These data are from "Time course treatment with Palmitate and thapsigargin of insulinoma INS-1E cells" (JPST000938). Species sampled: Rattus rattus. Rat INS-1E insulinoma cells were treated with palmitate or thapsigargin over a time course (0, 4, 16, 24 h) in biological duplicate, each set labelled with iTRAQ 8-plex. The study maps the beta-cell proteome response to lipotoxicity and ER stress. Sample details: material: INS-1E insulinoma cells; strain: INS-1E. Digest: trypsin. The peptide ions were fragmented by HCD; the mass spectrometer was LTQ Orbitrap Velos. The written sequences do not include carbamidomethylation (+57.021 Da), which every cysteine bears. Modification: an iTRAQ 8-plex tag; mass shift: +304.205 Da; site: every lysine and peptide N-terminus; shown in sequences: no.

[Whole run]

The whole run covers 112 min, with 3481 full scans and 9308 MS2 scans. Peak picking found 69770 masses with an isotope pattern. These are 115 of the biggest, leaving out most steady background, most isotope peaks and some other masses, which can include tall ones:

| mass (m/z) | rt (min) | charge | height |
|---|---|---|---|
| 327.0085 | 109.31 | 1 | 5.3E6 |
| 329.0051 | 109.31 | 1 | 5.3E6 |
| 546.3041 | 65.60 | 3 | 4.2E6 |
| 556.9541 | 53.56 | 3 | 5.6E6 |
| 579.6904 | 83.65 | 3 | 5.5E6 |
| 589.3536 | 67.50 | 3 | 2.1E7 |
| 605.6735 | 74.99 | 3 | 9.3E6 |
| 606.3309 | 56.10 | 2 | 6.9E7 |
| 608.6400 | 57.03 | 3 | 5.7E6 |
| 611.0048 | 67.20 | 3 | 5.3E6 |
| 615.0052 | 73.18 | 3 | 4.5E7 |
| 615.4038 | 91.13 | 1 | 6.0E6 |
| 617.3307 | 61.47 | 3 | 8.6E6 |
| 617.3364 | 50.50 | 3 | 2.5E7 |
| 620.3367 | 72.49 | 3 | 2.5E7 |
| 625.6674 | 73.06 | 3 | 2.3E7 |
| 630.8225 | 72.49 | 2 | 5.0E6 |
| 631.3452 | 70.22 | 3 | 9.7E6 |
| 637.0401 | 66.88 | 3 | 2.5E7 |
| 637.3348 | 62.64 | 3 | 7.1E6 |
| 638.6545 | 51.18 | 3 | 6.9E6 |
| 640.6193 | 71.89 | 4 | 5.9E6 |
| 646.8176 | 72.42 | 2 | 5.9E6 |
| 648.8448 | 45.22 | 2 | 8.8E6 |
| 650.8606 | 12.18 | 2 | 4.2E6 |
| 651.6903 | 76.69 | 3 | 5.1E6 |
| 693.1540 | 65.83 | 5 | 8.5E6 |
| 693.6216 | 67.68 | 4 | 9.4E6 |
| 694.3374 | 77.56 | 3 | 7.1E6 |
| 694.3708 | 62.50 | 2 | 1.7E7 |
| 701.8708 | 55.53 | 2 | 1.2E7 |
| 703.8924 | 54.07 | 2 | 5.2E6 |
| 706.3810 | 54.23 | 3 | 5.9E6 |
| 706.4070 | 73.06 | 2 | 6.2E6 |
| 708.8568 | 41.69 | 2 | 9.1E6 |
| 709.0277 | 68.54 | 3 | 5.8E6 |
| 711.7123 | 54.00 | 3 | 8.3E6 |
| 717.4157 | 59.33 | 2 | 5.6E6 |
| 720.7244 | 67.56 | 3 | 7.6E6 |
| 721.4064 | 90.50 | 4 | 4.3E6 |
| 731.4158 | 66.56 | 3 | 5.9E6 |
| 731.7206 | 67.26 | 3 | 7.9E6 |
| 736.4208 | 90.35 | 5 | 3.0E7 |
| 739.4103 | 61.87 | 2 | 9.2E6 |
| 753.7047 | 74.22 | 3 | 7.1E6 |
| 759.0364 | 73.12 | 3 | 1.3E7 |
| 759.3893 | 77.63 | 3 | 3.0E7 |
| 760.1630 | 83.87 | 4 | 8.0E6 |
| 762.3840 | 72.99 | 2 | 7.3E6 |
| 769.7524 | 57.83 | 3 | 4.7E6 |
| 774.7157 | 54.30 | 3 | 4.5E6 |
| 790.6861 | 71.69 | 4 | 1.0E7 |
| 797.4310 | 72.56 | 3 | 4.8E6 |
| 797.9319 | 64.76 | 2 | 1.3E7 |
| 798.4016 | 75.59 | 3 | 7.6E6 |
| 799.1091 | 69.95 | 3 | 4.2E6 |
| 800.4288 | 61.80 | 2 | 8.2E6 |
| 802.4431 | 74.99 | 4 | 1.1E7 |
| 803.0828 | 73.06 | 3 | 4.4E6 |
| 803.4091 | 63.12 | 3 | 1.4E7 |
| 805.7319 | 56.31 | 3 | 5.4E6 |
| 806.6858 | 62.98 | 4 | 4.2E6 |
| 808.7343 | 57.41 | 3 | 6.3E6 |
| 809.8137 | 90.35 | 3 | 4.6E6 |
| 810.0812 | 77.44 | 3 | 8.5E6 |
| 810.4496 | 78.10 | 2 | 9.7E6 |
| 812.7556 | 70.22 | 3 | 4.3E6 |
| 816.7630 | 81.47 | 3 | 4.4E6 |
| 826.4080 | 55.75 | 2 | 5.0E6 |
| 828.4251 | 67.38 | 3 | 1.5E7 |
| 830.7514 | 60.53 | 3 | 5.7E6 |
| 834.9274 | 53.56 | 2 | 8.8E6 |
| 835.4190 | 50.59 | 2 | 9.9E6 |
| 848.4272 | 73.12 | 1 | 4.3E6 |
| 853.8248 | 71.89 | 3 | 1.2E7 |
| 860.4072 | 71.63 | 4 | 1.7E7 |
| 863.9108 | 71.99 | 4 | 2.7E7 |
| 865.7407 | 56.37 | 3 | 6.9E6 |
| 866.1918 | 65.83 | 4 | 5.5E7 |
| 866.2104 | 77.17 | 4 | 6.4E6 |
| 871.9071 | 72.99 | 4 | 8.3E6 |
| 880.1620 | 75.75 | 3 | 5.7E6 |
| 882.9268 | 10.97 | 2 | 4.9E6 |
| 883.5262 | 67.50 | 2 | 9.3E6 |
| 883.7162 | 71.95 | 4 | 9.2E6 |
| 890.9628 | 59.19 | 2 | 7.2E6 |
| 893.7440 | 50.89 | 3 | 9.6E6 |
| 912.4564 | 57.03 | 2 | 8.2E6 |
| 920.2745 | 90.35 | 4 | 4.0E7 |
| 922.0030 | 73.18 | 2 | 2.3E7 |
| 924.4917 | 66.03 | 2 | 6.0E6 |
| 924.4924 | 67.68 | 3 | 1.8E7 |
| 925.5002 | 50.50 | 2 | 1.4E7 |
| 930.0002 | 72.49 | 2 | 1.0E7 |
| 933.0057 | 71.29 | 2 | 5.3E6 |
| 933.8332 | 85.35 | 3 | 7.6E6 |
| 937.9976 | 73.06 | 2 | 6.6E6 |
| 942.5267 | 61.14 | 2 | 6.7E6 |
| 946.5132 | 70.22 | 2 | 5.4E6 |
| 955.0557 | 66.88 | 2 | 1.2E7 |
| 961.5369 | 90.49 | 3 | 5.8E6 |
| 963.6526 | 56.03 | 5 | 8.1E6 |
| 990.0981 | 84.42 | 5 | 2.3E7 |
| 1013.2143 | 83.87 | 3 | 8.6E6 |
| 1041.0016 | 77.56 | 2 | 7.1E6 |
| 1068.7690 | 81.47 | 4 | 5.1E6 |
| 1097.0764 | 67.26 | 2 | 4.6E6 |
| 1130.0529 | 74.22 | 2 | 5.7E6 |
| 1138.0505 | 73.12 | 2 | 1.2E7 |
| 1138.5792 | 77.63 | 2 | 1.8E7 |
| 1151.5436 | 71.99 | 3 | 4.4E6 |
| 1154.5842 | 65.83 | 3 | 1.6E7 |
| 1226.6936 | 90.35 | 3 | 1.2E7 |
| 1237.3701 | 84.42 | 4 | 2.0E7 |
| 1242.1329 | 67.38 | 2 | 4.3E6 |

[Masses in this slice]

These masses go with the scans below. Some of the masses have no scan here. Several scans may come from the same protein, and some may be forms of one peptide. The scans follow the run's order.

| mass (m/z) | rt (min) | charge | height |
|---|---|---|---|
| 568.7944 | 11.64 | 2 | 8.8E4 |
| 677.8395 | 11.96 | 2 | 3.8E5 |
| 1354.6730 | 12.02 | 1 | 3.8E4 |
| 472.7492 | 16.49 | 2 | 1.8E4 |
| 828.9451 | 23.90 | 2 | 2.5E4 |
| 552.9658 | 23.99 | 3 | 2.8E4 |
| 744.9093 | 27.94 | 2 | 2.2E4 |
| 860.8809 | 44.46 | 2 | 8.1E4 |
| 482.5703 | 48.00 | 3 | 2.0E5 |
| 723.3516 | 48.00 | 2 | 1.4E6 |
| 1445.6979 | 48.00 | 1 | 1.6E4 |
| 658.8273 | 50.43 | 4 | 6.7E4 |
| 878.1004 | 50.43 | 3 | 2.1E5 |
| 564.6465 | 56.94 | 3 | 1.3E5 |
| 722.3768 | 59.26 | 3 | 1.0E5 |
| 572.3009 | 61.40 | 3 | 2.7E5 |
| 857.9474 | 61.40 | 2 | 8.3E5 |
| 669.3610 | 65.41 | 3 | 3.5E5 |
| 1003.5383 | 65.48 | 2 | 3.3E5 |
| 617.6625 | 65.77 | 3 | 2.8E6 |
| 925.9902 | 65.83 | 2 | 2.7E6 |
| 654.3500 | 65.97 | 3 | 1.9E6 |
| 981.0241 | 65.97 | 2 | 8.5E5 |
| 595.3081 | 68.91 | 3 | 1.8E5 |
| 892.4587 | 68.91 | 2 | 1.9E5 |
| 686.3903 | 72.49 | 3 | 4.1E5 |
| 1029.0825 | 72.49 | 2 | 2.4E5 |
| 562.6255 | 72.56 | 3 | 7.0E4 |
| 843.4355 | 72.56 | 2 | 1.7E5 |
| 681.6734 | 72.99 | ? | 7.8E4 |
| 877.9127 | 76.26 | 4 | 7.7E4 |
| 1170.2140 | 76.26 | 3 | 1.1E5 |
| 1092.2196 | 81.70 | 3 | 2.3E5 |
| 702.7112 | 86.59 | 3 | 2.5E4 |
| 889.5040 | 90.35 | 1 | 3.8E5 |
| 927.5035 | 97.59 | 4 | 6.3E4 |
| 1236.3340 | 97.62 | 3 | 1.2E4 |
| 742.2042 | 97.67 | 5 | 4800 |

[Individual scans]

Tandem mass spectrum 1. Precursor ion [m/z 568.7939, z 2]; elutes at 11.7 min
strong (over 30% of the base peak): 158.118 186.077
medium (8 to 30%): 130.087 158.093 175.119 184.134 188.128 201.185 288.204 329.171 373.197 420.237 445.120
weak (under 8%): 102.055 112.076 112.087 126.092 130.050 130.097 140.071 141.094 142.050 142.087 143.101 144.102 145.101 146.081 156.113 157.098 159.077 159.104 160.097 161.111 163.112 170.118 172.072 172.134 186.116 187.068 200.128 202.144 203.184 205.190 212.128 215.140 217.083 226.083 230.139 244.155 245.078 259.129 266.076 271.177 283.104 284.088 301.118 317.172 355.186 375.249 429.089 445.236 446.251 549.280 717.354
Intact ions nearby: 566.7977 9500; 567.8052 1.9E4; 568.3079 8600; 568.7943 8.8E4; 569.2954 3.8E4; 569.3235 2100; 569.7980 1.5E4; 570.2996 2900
Putative peptide: DENGELR
How sure: very high
Protein: Protein phosphatase 1G (Ppm1g, F1LNI5, Rattus norvegicus)
Ion assignments:
mz,ion
102.055,imm E
112.087,imm R-NH3
158.093,y1-NH3+
175.119,y1+
271.177,y2-NH3+
288.204,y2+
420.237,b1+
549.280,b2+
717.354,y6+

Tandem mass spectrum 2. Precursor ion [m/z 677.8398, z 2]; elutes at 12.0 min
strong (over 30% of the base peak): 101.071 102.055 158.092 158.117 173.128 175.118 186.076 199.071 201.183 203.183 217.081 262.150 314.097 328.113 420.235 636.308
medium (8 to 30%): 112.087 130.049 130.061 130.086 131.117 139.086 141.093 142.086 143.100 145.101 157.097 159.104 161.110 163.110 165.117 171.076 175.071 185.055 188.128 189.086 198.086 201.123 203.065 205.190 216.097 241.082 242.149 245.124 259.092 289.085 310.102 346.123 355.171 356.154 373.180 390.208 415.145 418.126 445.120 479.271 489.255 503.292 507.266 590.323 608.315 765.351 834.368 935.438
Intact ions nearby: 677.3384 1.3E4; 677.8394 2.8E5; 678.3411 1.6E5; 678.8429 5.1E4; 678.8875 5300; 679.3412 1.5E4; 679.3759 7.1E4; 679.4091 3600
Putative peptide: DSEESLQSR
How sure: very high
Protein: ESF1 homolog (Esf1, Q76MT4, Rattus norvegicus)
Ion assignments:
mz,ion
101.071,imm Q
102.055,imm E
112.087,imm R-NH3
158.092,y1-NH3+
175.118,y1+
245.124,y2-NH3+
262.150,y2+
328.113,int(SEE-H2O)
346.123,int(SEE)
373.180,y3-NH3+
390.208,y3+
420.235,b1+
479.271,a2+
489.255,b2-H2O+
503.292,y4+
507.266,b2+
590.323,y5+
608.315,a3+
636.308,b3+
765.351,b4+
834.368,b5-H2O+
935.438,y8+

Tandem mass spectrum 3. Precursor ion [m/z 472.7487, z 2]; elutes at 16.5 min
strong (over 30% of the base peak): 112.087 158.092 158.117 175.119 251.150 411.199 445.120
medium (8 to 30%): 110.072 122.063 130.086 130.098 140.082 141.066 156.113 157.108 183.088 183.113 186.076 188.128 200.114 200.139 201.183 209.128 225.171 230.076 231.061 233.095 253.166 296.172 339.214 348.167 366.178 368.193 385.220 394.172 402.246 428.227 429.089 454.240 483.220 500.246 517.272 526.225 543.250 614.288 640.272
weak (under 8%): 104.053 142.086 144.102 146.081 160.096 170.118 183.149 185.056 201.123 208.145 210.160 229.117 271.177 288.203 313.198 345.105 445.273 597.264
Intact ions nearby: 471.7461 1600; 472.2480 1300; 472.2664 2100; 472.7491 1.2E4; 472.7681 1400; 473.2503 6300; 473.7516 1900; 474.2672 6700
Putative peptide: unknown

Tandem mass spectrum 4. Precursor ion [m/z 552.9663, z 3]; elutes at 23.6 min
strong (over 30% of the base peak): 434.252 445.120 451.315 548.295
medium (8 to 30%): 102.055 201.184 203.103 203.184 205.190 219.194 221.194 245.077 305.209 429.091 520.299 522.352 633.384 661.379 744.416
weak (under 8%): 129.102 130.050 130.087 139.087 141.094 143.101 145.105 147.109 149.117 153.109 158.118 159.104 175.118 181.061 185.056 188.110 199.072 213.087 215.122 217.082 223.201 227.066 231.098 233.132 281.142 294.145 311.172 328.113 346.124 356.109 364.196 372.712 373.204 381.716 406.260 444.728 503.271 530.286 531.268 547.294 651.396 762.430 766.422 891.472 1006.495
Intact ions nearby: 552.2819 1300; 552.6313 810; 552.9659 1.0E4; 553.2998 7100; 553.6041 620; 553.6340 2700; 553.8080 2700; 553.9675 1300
Putative peptide: ENITEDEAK
How sure: very high
Protein: BRO1 domain-containing protein BROX (Brox, Q4V8K5, Rattus norvegicus)
Ion assignments:
mz,ion
102.055,imm E
203.103,int(TE-CO)
213.087,int(TE-H2O)
217.082,int(ED-CO)
227.066,int(ED-H2O)
231.098,int(TE)
245.077,int(ED)
305.209,tag ion
328.113,int(TED-H2O)
346.124,int(TED)
406.260,a1+
434.252,b1+
451.315,y1+
520.299,a2+
522.352,y2+
530.286,b2-H2O+
531.268,b2-NH3+
547.294,prec-NH3+++
548.295,b2+
633.384,a3+
651.396,y3+
661.379,b3+
744.416,b4-H2O+
762.430,b4+
766.422,y4+
891.472,b5+
1006.495,b6+

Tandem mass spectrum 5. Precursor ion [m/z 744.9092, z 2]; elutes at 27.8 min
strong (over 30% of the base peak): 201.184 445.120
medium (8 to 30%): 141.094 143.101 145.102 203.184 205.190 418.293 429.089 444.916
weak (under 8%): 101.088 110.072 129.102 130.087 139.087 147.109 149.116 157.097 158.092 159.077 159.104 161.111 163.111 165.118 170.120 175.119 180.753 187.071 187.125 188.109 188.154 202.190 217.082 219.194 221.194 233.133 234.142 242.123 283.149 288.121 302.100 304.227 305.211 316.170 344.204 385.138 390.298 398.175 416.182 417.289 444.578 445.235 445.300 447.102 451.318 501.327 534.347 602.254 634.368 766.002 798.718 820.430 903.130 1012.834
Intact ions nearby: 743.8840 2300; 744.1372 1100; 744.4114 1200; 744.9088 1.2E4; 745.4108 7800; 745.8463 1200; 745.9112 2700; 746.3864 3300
Putative peptide: not identified

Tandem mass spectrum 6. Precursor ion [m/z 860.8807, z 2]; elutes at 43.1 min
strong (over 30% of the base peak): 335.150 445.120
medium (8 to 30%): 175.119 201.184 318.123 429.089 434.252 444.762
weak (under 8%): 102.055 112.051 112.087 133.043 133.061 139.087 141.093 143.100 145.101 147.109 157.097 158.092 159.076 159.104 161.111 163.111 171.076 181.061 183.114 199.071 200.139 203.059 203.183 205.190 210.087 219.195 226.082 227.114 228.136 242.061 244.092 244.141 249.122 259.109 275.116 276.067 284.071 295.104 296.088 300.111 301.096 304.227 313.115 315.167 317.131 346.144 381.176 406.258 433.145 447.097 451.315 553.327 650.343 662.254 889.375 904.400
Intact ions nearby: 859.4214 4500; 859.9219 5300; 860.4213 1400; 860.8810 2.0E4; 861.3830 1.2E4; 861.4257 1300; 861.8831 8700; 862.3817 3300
Putative peptide: no confident match

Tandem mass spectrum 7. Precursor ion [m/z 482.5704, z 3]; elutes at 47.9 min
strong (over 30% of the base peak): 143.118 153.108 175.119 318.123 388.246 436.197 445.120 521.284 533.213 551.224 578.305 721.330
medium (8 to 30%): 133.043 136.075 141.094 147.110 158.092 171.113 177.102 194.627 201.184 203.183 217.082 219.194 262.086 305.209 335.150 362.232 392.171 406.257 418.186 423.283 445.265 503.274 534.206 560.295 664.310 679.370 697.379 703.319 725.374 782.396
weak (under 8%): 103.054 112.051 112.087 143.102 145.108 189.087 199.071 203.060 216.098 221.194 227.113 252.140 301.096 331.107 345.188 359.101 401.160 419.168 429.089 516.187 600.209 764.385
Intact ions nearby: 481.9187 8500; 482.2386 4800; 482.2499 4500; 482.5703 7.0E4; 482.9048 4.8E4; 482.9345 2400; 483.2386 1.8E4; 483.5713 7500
Putative peptide: TDGFGIDTCR
How sure: very high
Protein: Calpain small subunit 1 (Capns1, Q64537, Rattus norvegicus)
Ion assignments:
mz,ion
112.087,imm R-NH3
133.043,imm C(cam)
143.118,int(GI-CO)
158.092,y1-NH3+
171.113,int(GI)
175.119,y1+
189.087,int(DT-CO)
199.071,int(DT-H2O)
217.082,int(DT)
262.086,int(TC)
305.209,tag ion
318.123,y2-NH3+
335.150,y2+
406.257,b1+
418.186,y3-H2O+
419.168,y3-NH3+
436.197,y3+
503.274,b2-H2O+
521.284,b2+
533.213,y4-H2O+
534.206,y4-NH3+
551.224,y4+
560.295,b3-H2O+
578.305,b3+
664.310,y5+
697.379,a4+
703.319,y6-H2O+
721.330,y6+
725.374,b4+
764.385,b5-H2O+
782.396,b5+

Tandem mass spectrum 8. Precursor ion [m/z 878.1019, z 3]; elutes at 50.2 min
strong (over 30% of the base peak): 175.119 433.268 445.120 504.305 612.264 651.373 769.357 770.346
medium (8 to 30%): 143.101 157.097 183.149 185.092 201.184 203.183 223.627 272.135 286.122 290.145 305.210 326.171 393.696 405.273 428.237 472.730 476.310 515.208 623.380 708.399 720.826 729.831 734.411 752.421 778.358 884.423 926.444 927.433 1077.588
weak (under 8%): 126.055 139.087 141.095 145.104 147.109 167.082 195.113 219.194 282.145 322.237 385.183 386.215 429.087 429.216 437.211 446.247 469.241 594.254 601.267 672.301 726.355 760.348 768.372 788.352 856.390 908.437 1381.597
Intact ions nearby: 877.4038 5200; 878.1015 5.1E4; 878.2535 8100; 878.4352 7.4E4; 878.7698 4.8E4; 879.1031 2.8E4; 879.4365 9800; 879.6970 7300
Putative peptide: QAFTPIDPPSGSADASPAGDRDR
How sure: very high
Protein: Hamartin (Tsc1, Q9Z136, Rattus norvegicus)
Ion assignments:
mz,ion
157.097,int(PS-CO)
167.082,int(PS-H2O)
175.119,y1+
185.092,int(PS)
195.113,int(PP)
223.627,y3++
272.135,y2-H2O+
282.145,int(PPS)
290.145,y2+
305.210,tag ion
326.171,int(PID)
385.183,y7-NH3++
393.696,y7++
405.273,a1+
428.237,y3-H2O+
429.216,y3-NH3+
433.268,b1+
437.211,y8++
446.247,y3+
472.730,y9++
476.310,a2+
504.305,b2+
515.208,int(PSGSAD)
601.267,y5-NH3+
612.264,int(PAGDRD)
623.380,a3+
651.373,b3+
672.301,y6-NH3+
720.826,y15-H2O++
729.831,y15++
734.411,b4-H2O+
752.421,b4+
768.372,y7-H2O+
769.357,y7-NH3+
778.358,y16++
856.390,y8-NH3+
926.444,y9-H2O+
927.433,y9-NH3+
1077.588,b7+

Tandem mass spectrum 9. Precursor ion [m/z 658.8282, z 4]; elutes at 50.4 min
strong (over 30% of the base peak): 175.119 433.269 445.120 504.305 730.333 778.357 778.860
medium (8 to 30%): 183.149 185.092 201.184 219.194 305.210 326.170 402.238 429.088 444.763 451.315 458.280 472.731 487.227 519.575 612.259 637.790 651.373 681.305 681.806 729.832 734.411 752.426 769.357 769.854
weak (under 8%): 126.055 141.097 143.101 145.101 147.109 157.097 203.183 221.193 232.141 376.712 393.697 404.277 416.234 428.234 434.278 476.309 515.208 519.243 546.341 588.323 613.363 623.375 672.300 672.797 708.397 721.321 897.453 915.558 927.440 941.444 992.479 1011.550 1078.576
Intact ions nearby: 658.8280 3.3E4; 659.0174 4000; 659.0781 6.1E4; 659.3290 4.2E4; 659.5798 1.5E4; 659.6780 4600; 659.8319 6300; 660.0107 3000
The same neutral mass as scan 8, at another charge and at about the same time. The peaks in common include scan 8's b2+, b3+, b4+, y1+, y7++, y9++, y15++ and y16++.
Putative peptide: QAFTPIDPPSGSADASPAGDRDR
How sure: very high
Protein: Hamartin (Tsc1, Q9Z136, Rattus norvegicus)
Ion assignments:
mz,ion
157.097,int(PS-CO)
175.119,y1+
185.092,int(PS)
305.210,tag ion
326.170,int(PID)
393.697,y7++
428.234,y3-H2O+
433.269,b1+
434.278,b1+ isotope
472.731,y9++
476.309,a2+
504.305,b2+
515.208,int(PSGSAD)
519.243,y16+++
623.375,a3+
637.790,y13++
651.373,b3+
672.300,y6-NH3+
672.797,y14-NH3++
681.305,y14++
681.806,y14++ isotope
721.321,y15-NH3++
729.832,y15++
730.333,y15++ isotope
734.411,b4-H2O+
752.426,b4+
769.357,y7-NH3+
769.854,y16-NH3++
778.357,y16++
778.860,y16++ isotope

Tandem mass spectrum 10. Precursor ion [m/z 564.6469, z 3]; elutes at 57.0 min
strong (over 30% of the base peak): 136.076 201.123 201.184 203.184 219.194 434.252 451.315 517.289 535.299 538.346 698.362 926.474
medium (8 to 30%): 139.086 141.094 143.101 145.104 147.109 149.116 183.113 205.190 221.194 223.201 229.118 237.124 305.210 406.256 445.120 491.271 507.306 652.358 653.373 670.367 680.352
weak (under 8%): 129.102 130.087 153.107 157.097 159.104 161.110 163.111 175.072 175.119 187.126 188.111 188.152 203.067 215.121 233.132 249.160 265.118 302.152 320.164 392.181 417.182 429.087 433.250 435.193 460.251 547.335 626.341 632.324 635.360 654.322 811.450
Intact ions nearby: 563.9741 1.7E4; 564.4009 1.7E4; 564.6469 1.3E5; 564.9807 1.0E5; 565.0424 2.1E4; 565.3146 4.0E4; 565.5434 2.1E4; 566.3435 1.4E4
Putative peptide: ETYLDLDSK
How sure: very high
Protein: Structural maintenance of chromosomes protein 6 (Smc6, D4AB26, Rattus norvegicus)
Ion assignments:
mz,ion
136.076,imm Y
175.072,int(DS-CO)
201.123,int(LD-CO)
203.067,int(DS)
229.118,int(LD)
237.124,int(TY-CO)
265.118,int(TY)
305.210,tag ion
392.181,int(YLD)
406.256,a1+
434.252,b1+
451.315,y1+
507.306,a2+
517.289,b2-H2O+
535.299,b2+
538.346,y2+
635.360,y3-H2O+
653.373,y3+
670.367,a3+
680.352,b3-H2O+
698.362,b3+
811.450,b4+
926.474,b5+

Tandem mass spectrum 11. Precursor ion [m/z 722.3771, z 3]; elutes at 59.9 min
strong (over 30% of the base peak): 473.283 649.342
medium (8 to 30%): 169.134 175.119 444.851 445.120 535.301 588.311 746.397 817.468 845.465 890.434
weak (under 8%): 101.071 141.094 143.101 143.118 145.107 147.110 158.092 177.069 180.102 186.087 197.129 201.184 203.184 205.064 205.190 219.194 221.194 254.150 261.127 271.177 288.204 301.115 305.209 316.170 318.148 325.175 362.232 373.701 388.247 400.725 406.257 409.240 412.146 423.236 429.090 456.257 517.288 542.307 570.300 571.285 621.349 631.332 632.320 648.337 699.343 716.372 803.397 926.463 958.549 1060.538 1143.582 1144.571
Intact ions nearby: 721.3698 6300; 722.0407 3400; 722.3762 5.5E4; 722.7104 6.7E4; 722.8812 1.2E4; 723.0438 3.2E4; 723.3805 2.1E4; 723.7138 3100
Putative peptide: TENPVIM[Oxidation]GLSSQN[Deamidated]GQLR
How sure: very high
Protein: Probable ATP-dependent RNA helicase DDX6 (Ddx6, D3ZD73, Rattus norvegicus)
Ion assignments:
mz,ion
101.071,imm Q
158.092,y1-NH3+
169.134,int(PV-CO)
175.119,y1+
177.069,int(M[Oxidation]G-CO)
186.087,int(GQ)
197.129,int(PV)
205.064,int(M[Oxidation]G)
261.127,int(IM[Oxidation])
271.177,y2-NH3+
288.204,y2+
301.115,int(QN[Deamidated]G)
305.209,tag ion
318.148,int(IM[Oxidation]G)
406.257,b1+
456.257,y4-NH3+
473.283,y4+
517.288,b2-H2O+
535.301,b2+
571.285,y5-NH3+
588.311,y5+
621.349,a3+
631.332,b3-H2O+
632.320,b3-NH3+
649.342,b3+
699.343,y6-NH3+
716.372,y6+
746.397,b4+
803.397,y7+
817.468,a5+
845.465,b5+
890.434,y8+
958.549,b6+
1060.538,y10+
1143.582,y11-CH4SO+
1144.571,y11-CH4SO+ isotope

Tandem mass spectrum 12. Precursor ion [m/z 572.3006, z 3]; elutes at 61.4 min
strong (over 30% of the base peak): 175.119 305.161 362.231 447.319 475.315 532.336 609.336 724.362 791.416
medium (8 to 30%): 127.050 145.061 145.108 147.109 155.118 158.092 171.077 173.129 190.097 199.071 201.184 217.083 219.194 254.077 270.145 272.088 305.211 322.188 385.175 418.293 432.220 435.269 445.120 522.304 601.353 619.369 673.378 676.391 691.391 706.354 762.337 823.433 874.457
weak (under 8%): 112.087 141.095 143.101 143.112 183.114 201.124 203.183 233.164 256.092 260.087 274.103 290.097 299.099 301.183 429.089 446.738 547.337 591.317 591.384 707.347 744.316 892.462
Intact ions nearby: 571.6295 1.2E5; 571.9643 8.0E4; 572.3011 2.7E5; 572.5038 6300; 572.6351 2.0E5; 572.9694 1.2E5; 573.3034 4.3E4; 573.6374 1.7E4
Putative peptide: GLGSGDTVDSSIFR
How sure: very high
Protein: Signal-induced proliferation-associated 1 like 3 (Sipa1l3, F1LYG2, Rattus norvegicus)
Ion assignments:
mz,ion
112.087,imm R-NH3
127.050,int(GS-H2O)
145.061,int(GS)
158.092,y1-NH3+
173.129,int(TV-CO)
175.119,y1+
183.114,int(TV-H2O)
199.071,int(DT-H2O)
201.124,int(TV)
217.083,int(DT)
256.092,int(GDT-H2O)
260.087,int(SGD)
272.088,int(DSS-H2O)
274.103,int(GDT)
290.097,int(DSS)
305.211,tag ion
322.188,y2+
362.231,b1+
435.269,y3+
447.319,a2+
475.315,b2+
522.304,y4+
532.336,b3+
591.317,y5-H2O+
601.353,b4-H2O+
609.336,y5+
619.369,b4+
676.391,b5+
706.354,y6-H2O+
707.347,y6-NH3+
724.362,y6+
791.416,b6+
823.433,y7+
874.457,b7-H2O+
892.462,b7+

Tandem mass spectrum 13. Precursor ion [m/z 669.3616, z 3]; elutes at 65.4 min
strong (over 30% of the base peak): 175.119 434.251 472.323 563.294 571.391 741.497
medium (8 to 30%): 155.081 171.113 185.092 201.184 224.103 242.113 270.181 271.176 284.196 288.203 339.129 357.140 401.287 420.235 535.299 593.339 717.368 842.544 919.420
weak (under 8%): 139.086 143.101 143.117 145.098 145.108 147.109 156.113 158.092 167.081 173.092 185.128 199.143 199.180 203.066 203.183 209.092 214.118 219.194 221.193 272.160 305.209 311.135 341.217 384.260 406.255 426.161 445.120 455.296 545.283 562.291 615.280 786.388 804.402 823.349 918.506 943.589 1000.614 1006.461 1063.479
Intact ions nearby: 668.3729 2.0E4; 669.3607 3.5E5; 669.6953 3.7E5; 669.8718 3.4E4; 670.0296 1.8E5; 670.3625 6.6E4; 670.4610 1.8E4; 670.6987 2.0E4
Putative peptide: EEPGSDSGTTAVVALIR
How sure: very high
Protein: Protein phosphatase 1G (Ppm1g, F1LNI5, Rattus norvegicus)
Ion assignments:
mz,ion
143.117,int(AV-CO)
145.098,int(TA-CO)
155.081,int(PG)
158.092,y1-NH3+
171.113,int(AV)
173.092,int(TA)
175.119,y1+
185.128,int(AL)
199.143,int(VV)
203.066,int(SD)
224.103,int(PGS-H2O)
242.113,int(PGS)
270.181,int(AVV)
271.176,y2-NH3+
272.160,int(TAV)
284.196,int(VAL)
288.203,y2+
305.209,tag ion
341.217,int(AVVA)
357.140,int(PGSD)
384.260,y3-NH3+
401.287,y3+
406.255,a1+
434.251,b1+
455.296,y4-NH3+
472.323,y4+
535.299,a2+
545.283,b2-H2O+
563.294,b2+
571.391,y5+
717.368,b4+
741.497,y7+
786.388,b5-H2O+
804.402,b5+
842.544,y8+
919.420,b6+
943.589,y9+
1000.614,y10+
1006.461,b7+
1063.479,b8+

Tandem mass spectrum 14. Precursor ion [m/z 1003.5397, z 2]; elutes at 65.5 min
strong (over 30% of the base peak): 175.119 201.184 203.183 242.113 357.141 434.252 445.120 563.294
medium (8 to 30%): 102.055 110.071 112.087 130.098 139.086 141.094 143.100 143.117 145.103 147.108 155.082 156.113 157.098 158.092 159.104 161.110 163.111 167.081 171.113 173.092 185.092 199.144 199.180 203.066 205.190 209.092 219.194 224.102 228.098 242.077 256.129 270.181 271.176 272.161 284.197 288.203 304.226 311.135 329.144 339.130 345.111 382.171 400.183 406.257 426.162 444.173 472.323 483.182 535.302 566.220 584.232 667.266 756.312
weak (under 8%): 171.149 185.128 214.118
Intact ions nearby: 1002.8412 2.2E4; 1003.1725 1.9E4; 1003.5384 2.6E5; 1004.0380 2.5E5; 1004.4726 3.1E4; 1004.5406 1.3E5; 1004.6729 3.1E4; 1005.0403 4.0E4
Same neutral mass as scan 13, at another charge and at about the same time. Recurring here: that scan's b1+, b2+, y1+, y2+ and y4+.
Putative peptide: EEPGSDSGTTAVVALIR
How sure: high
Protein: Protein phosphatase 1G (Ppm1g, F1LNI5, Rattus norvegicus)
Ion assignments:
mz,ion
102.055,imm E
112.087,imm R-NH3
158.092,y1-NH3+
175.119,y1+
224.102,int(PGS-H2O)
242.113,int(PGS)
270.181,int(AVV)
271.176,y2-NH3+
272.161,int(TAV)
284.197,int(VAL)
288.203,y2+
357.141,int(PGSD)
406.257,a1+
434.252,b1+
444.173,int(PGSDS)
472.323,y4+
535.302,a2+
563.294,b2+

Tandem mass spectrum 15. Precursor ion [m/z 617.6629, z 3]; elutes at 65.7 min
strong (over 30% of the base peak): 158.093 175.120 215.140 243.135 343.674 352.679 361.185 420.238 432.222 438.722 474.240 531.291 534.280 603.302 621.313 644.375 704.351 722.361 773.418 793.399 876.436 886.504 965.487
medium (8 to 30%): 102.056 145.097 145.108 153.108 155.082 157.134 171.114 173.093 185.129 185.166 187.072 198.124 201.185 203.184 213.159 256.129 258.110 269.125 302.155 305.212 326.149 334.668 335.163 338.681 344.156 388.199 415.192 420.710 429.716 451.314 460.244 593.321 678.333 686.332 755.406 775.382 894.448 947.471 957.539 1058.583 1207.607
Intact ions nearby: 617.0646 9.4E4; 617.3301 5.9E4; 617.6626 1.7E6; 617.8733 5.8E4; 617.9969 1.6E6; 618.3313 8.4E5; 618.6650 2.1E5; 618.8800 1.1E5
Putative peptide: DNSTATALELVAGER
How sure: very high
Protein: Structural maintenance of chromosomes protein (Smc2, D4A5Q2, Rattus norvegicus)
Ion assignments:
mz,ion
102.056,imm E
145.097,int(TA-CO)
155.082,int(TA-H2O)
157.134,int(AL-CO)
158.093,y1-NH3+
171.114,int(VA)
173.093,int(TA)
175.120,y1+
185.129,int(AL)
185.166,int(LV-CO)
187.072,int(GE)
213.159,int(LV)
215.140,int(LE-CO)
243.135,int(LE)
258.110,int(AGE)
305.212,tag ion
344.156,y3-NH3+
361.185,y3+
415.192,y4-NH3+
420.238,b1+
432.222,y4+
531.291,y5+
534.280,b2+
593.321,a3+
603.302,b3-H2O+
621.313,b3+
644.375,y6+
704.351,b4-H2O+
722.361,b4+
755.406,y7-H2O+
773.418,y7+
775.382,b5-H2O+
793.399,b5+
876.436,b6-H2O+
886.504,y8+
894.448,b6+
947.471,b7-H2O+
957.539,y9+
965.487,b7+
1058.583,y10+
1207.607,b9+

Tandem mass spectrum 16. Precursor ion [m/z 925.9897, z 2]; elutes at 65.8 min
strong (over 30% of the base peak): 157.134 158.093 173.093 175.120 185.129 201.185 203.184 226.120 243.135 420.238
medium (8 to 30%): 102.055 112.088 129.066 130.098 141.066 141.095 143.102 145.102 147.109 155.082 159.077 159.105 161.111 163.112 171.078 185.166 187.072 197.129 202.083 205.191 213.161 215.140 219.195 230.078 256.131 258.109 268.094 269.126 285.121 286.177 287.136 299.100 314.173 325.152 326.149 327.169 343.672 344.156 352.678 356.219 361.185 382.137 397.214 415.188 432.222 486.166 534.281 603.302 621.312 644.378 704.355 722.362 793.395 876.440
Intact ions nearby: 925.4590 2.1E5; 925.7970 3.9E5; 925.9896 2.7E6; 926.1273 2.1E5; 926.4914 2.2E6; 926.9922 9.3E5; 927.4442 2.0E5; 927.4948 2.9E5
Same neutral mass as scan 15, in a different charge state and at about the same time. Recurring here: that scan's b2+, b3+, b4+, b5+, y1+, y3+, y4+ and y6+.
Putative peptide: DNSTATALELVAGER
How sure: very high
Protein: Structural maintenance of chromosomes protein (Smc2, D4A5Q2, Rattus norvegicus)
Ion assignments:
mz,ion
102.055,imm E
112.088,imm R-NH3
158.093,y1-NH3+
175.120,y1+
258.109,int(AGE)
286.177,int(TAL)
287.136,y2-NH3+
314.173,int(ALE)
344.156,y3-NH3+
356.219,int(LEL)
361.185,y3+
415.188,y4-NH3+
420.238,b1+
432.222,y4+
534.281,b2+
603.302,b3-H2O+
621.312,b3+
644.378,y6+
704.355,b4-H2O+
722.362,b4+
793.395,b5+
876.440,b6-H2O+

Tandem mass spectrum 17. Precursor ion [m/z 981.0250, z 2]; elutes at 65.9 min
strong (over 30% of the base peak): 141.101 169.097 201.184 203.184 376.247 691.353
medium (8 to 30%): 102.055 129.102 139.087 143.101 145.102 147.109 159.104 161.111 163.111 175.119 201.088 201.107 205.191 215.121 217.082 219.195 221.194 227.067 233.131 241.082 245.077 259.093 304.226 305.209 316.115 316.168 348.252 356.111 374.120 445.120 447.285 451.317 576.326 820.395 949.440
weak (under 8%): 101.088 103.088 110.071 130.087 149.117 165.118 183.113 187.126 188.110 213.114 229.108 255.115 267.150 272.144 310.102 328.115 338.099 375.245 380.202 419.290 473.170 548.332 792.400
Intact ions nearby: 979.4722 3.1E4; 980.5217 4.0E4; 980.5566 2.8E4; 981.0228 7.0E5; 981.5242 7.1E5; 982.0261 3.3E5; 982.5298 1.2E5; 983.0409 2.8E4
Putative peptide: AAEDEEVPAFFK
How sure: very high
Protein: Dihydropyrimidinase-related protein 2 (Dpysl2, A0A8I6ANE0, Rattus norvegicus)
Ion assignments:
mz,ion
102.055,imm E
305.209,tag ion
316.115,int(AED)
316.168,int(PAF)
348.252,a1+
356.111,int(EDE-H2O)
374.120,int(EDE)
376.247,b1+
419.290,a2+
447.285,b2+
451.317,y1+
548.332,a3+
576.326,b3+
691.353,b4+
792.400,a5+
820.395,b5+
949.440,b6+

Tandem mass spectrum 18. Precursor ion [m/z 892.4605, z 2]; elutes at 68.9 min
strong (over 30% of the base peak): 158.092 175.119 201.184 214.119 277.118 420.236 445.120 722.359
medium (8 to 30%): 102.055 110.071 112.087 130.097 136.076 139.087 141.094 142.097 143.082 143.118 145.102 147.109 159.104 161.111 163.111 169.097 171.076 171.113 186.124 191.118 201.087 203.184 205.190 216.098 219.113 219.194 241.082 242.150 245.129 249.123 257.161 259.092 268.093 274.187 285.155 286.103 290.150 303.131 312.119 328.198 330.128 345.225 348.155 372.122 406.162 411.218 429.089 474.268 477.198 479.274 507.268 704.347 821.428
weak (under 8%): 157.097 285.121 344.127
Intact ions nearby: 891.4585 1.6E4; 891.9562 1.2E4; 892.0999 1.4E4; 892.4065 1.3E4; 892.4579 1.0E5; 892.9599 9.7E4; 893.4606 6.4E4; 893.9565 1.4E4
Putative peptide: DSTNVAAAFEEAVR
How sure: very high
Protein: Ras-related protein Rab-9A (Rab9a, Q99P75, Rattus norvegicus)
Ion assignments:
mz,ion
102.055,imm E
112.087,imm R-NH3
158.092,y1-NH3+
175.119,y1+
214.119,int(AAA)
242.150,int(VAA)
257.161,y2-NH3+
274.187,y2+
285.121,int(STN-H2O)
285.155,int(NVA)
290.150,int(AAF)
303.131,int(STN)
312.119,int(EEA-H2O)
328.198,y3-NH3+
330.128,int(EEA)
345.225,y3+
348.155,int(AFE)
406.162,int(FEE)
411.218,y7++
420.236,b1+
474.268,y4+
477.198,int(AFEE)
479.274,a2+
507.268,b2+
704.347,b4-H2O+
722.359,b4+
821.428,b5+

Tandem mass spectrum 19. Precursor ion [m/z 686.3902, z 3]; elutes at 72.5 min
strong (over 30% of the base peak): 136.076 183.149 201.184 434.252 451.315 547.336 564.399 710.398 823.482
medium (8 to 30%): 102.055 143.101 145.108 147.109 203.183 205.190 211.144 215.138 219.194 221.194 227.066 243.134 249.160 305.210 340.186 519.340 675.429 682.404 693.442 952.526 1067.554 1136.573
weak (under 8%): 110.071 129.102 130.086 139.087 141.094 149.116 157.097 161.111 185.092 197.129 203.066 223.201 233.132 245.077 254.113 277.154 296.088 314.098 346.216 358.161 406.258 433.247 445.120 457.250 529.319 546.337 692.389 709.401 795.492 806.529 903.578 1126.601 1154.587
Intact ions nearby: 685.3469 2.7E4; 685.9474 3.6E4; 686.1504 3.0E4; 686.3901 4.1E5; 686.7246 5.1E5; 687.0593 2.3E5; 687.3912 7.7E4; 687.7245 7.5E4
Putative peptide: ELYLEDSPLELK
How sure: very high
Protein: Nuclear pore membrane glycoprotein 210 (Nup210, P11654, Rattus norvegicus)
Ion assignments:
mz,ion
102.055,imm E
136.076,imm Y
157.097,int(SP-CO)
183.149,int(PL-CO)
185.092,int(SP)
203.066,int(DS)
211.144,int(PL)
215.138,int(LE-CO)
227.066,int(ED-H2O)
243.134,int(LE)
245.077,int(ED)
249.160,int(LY-CO)
277.154,int(LY)
305.210,tag ion
340.186,int(PLE)
358.161,int(LED)
406.258,a1+
434.252,b1+
451.315,y1+
519.340,a2+
547.336,b2+
564.399,y2+
675.429,y3-H2O+
682.404,a3+
692.389,b3-H2O+
693.442,y3+
710.398,b3+
795.492,a4+
806.529,y4+
823.482,b4+
903.578,y5+
952.526,b5+
1067.554,b6+
1126.601,a7+
1136.573,b7-H2O+
1154.587,b7+

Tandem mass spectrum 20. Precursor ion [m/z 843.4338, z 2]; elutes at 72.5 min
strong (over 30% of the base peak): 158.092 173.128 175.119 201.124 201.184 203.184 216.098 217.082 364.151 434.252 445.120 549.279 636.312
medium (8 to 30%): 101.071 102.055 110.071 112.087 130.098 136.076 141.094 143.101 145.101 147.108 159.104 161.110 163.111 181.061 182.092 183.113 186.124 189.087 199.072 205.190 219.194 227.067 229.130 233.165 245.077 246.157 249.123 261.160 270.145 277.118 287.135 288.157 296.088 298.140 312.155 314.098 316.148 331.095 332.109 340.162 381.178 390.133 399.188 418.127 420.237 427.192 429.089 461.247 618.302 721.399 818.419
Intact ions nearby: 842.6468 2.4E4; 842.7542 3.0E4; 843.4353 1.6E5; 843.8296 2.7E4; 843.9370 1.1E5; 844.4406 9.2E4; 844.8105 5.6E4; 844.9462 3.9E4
Putative peptide: EDSISEFLSQAR
How sure: very high
Protein: G patch domain containing 1 (Gpatch1, A0ABK0L2T3, Rattus norvegicus)
Ion assignments:
mz,ion
101.071,imm Q
102.055,imm E
112.087,imm R-NH3
158.092,y1-NH3+
175.119,y1+
229.130,y2-NH3+
246.157,y2+
270.145,int(SIS-H2O)
287.135,int(SQA)
288.157,int(SIS)
298.140,int(DSI-H2O)
316.148,int(DSI)
364.151,int(SEF)
434.252,b1+
461.247,y4+
549.279,b2+
618.302,b3-H2O+
636.312,b3+
721.399,y6+
818.419,b5-H2O+

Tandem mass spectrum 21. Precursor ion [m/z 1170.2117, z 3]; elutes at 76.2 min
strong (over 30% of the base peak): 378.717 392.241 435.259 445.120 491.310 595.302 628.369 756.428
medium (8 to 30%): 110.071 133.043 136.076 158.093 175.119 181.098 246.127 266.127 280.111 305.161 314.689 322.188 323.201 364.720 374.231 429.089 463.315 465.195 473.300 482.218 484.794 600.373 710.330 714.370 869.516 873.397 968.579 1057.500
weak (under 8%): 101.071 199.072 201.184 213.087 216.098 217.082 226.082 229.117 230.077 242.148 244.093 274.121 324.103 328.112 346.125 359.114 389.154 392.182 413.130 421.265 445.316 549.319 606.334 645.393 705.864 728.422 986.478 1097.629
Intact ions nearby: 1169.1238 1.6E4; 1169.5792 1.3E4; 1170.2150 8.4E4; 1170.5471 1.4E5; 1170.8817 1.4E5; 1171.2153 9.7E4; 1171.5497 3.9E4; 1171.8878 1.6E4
Putative peptide: SVHQLVENTDETYCIDNEALYDICFR
How sure: very high
Protein: Tubulin beta-5 chain (Tubb5, P69897, Rattus norvegicus) (or a close relative)
Ion assignments:
mz,ion
101.071,imm Q
110.071,imm H
133.043,imm C(cam)
136.076,imm Y
158.093,y1-NH3+
175.119,y1+
199.072,int(TD-H2O)
216.098,int(NT)
217.082,int(TD)
226.082,int(EN-H2O)
229.117,int(VE)
230.077,int(DN)
242.148,int(QL)
244.093,int(EN)
246.127,int(CI-CO)
266.127,int(HQ)
274.121,int(CI)
305.161,y2-NH3+
314.689,b3++
322.188,y2+
324.103,int(YC)
328.112,int(TDE-H2O)
346.125,int(TDE)
359.114,int(DNE)
378.717,b4++
389.154,int(CID)
392.182,int(LYD)
392.241,b1+
435.259,b5++
463.315,a2+
465.195,y3-NH3+
473.300,b2-H2O+
482.218,y3+
484.794,b6++
491.310,b2+
549.319,b7++
595.302,y4+
600.373,a3+
606.334,b8++
628.369,b3+
705.864,b10-NH3++
710.330,y5+
714.370,b10++
756.428,b4+
869.516,b5+
873.397,y6+
968.579,b6+
986.478,y7+
1057.500,y8+
1097.629,b7+

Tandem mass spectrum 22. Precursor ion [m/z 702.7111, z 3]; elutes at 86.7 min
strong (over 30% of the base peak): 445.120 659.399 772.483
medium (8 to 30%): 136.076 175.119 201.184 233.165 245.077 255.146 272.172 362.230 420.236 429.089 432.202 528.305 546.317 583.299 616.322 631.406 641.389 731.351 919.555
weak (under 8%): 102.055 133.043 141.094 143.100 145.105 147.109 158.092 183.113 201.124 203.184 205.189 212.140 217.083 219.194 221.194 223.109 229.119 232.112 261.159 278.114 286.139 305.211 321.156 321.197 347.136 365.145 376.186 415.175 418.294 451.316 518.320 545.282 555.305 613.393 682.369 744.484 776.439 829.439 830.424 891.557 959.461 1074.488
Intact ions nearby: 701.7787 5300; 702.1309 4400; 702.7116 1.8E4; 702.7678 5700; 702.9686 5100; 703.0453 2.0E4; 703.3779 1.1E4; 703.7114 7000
Putative peptide: GPSLLFLDEVDALCPR
How sure: very high
Protein: ATPase family gene 2 protein homolog B (Afg2b, D4A2B7, Rattus norvegicus)
Ion assignments:
mz,ion
102.055,imm E
133.043,imm C(cam)
158.092,y1-NH3+
175.119,y1+
183.113,int(SL-H2O)
201.124,int(SL)
217.083,int(DE-CO)
229.119,int(LD)
233.165,int(LF-CO)
245.077,int(DE)
255.146,y2-NH3+
261.159,int(LF)
272.172,y2+
286.139,int(VDA)
305.211,tag ion
362.230,b1+
376.186,int(FLD)
415.175,y3-NH3+
432.202,y3+
518.320,a3+
528.305,b3-H2O+
545.282,y4+
546.317,b3+
616.322,y5+
631.406,a4+
641.389,b4-H2O+
659.399,b4+
731.351,y6+
744.484,a5+
772.483,b5+
830.424,y7+
891.557,a6+
919.555,b6+
959.461,y8+
1074.488,y9+

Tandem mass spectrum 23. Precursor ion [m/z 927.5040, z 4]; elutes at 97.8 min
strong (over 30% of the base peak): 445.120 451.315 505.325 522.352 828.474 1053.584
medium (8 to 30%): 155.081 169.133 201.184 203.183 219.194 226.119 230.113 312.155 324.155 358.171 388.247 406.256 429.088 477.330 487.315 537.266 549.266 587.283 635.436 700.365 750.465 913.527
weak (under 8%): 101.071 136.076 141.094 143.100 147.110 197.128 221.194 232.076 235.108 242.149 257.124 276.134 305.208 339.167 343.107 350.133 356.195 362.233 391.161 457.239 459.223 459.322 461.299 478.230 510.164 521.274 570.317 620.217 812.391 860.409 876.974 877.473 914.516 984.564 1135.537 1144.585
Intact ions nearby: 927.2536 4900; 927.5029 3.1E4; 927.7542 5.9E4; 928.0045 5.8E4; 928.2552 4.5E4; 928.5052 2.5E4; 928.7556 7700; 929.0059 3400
Putative peptide: TVPPEPGAPVDFQLLTQQVIQCAYDIAK
How sure: high
Protein: ARF GTPase-activating protein GIT1 (Git1, Q9Z272, Rattus norvegicus)
Ion assignments:
mz,ion
101.071,imm Q
136.076,imm Y
155.081,int(PG)
169.133,int(VP-CO)
197.128,int(VP)
226.119,int(PGA)
230.113,int(TQ)
232.076,int(CA)
235.108,int(AY)
242.149,int(QL)
257.124,int(QQ)
276.134,int(FQ)
305.208,tag ion
312.155,int(PVD)
324.155,int(PPE)
350.133,int(AYD)
356.195,int(QQV)
358.171,int(TQQ)
391.161,int(DFQ)
406.256,b1+
451.315,y1+
457.239,int(TQQV)
459.223,int(PVDF)
477.330,a2+
478.230,int(PPEPG)
487.315,b2-H2O+
505.325,b2+
510.164,int(CAYD)
522.352,y2+
537.266,int(PGAPVD)
549.266,int(PPEPGA)
587.283,int(PVDFQ)
635.436,y3+
700.365,int(PVDFQL)
750.465,y4+
828.474,b5+
913.527,y5+
914.516,y5+ isotope
984.564,y6+
1053.584,b8+
1144.585,y7+

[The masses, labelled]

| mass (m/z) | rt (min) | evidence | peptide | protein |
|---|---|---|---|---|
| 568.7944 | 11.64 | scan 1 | DENGELR | Ppm1g |
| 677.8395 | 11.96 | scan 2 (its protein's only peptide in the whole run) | DSEESLQSR | Esf1 (rests on one peptide) |
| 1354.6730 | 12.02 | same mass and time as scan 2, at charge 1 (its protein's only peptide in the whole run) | DSEESLQSR | Esf1 (rests on one peptide) |
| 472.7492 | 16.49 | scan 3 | no label | - |
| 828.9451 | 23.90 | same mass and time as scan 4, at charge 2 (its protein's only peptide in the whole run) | ENITEDEAK | Brox (rests on one peptide) |
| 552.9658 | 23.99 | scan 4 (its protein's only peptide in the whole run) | ENITEDEAK | Brox (rests on one peptide) |
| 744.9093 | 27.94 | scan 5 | no label | - |
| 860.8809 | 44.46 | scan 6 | no label | - |
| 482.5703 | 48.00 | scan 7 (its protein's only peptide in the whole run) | TDGFGIDTCR | Capns1 (rests on one peptide) |
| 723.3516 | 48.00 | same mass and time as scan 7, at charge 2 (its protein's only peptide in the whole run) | TDGFGIDTCR | Capns1 (rests on one peptide) |
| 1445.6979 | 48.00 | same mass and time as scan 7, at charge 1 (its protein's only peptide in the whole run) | TDGFGIDTCR | Capns1 (rests on one peptide) |
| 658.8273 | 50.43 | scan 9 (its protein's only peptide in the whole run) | QAFTPIDPPSGSADASPAGDRDR | Tsc1 (rests on one peptide) |
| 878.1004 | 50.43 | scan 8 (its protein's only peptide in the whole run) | QAFTPIDPPSGSADASPAGDRDR | Tsc1 (rests on one peptide) |
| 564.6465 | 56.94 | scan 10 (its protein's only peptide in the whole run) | ETYLDLDSK | Smc6 (rests on one peptide) |
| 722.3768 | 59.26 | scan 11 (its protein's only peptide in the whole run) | TENPVIM[Oxidation]GLSSQN[Deamidated]GQLR | Ddx6 (rests on one peptide) |
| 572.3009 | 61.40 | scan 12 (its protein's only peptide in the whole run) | GLGSGDTVDSSIFR | Sipa1l3 (rests on one peptide) |
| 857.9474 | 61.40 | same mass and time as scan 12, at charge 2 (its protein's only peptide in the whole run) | GLGSGDTVDSSIFR | Sipa1l3 (rests on one peptide) |
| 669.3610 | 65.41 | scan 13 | EEPGSDSGTTAVVALIR | Ppm1g |
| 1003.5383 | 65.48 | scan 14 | EEPGSDSGTTAVVALIR | Ppm1g |
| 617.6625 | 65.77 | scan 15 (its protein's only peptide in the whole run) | DNSTATALELVAGER | Smc2 (rests on one peptide) |
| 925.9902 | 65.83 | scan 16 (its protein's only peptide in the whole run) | DNSTATALELVAGER | Smc2 (rests on one peptide) |
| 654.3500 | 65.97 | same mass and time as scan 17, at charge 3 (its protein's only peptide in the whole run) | AAEDEEVPAFFK | Dpysl2 (rests on one peptide) |
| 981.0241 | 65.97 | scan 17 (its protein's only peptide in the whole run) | AAEDEEVPAFFK | Dpysl2 (rests on one peptide) |
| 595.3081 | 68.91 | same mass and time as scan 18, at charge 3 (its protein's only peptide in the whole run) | DSTNVAAAFEEAVR | Rab9a (rests on one peptide) |
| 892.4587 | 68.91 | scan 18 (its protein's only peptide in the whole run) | DSTNVAAAFEEAVR | Rab9a (rests on one peptide) |
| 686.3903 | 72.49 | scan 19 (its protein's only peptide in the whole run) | ELYLEDSPLELK | Nup210 (rests on one peptide) |
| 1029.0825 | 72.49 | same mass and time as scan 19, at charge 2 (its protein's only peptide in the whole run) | ELYLEDSPLELK | Nup210 (rests on one peptide) |
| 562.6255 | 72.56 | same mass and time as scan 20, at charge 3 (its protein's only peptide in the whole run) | EDSISEFLSQAR | Gpatch1 (rests on one peptide) |
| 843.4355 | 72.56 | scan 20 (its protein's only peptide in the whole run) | EDSISEFLSQAR | Gpatch1 (rests on one peptide) |
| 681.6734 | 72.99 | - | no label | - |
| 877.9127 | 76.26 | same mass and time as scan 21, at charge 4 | SVHQLVENTDETYCIDNEALYDICFR | Tubb5 (or a close relative) |
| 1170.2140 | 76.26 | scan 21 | SVHQLVENTDETYCIDNEALYDICFR | Tubb5 (or a close relative) |
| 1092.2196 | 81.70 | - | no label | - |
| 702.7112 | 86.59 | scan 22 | GPSLLFLDEVDALCPR | Afg2b |
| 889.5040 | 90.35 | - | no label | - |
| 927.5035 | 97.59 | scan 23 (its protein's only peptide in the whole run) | TVPPEPGAPVDFQLLTQQVIQCAYDIAK | Git1 (rests on one peptide) |
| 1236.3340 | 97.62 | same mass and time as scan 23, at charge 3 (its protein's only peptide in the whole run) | TVPPEPGAPVDFQLLTQQVIQCAYDIAK | Git1 (rests on one peptide) |
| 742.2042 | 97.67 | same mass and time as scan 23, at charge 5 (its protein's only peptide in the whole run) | TVPPEPGAPVDFQLLTQQVIQCAYDIAK | Git1 (rests on one peptide) |

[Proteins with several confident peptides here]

- Scans 1, 13 and 14: 2 peptides of Protein phosphatase 1G (Ppm1g, F1LNI5, Rattus norvegicus). These scans cover residues 318-334 and 461-467 of its 542 residues.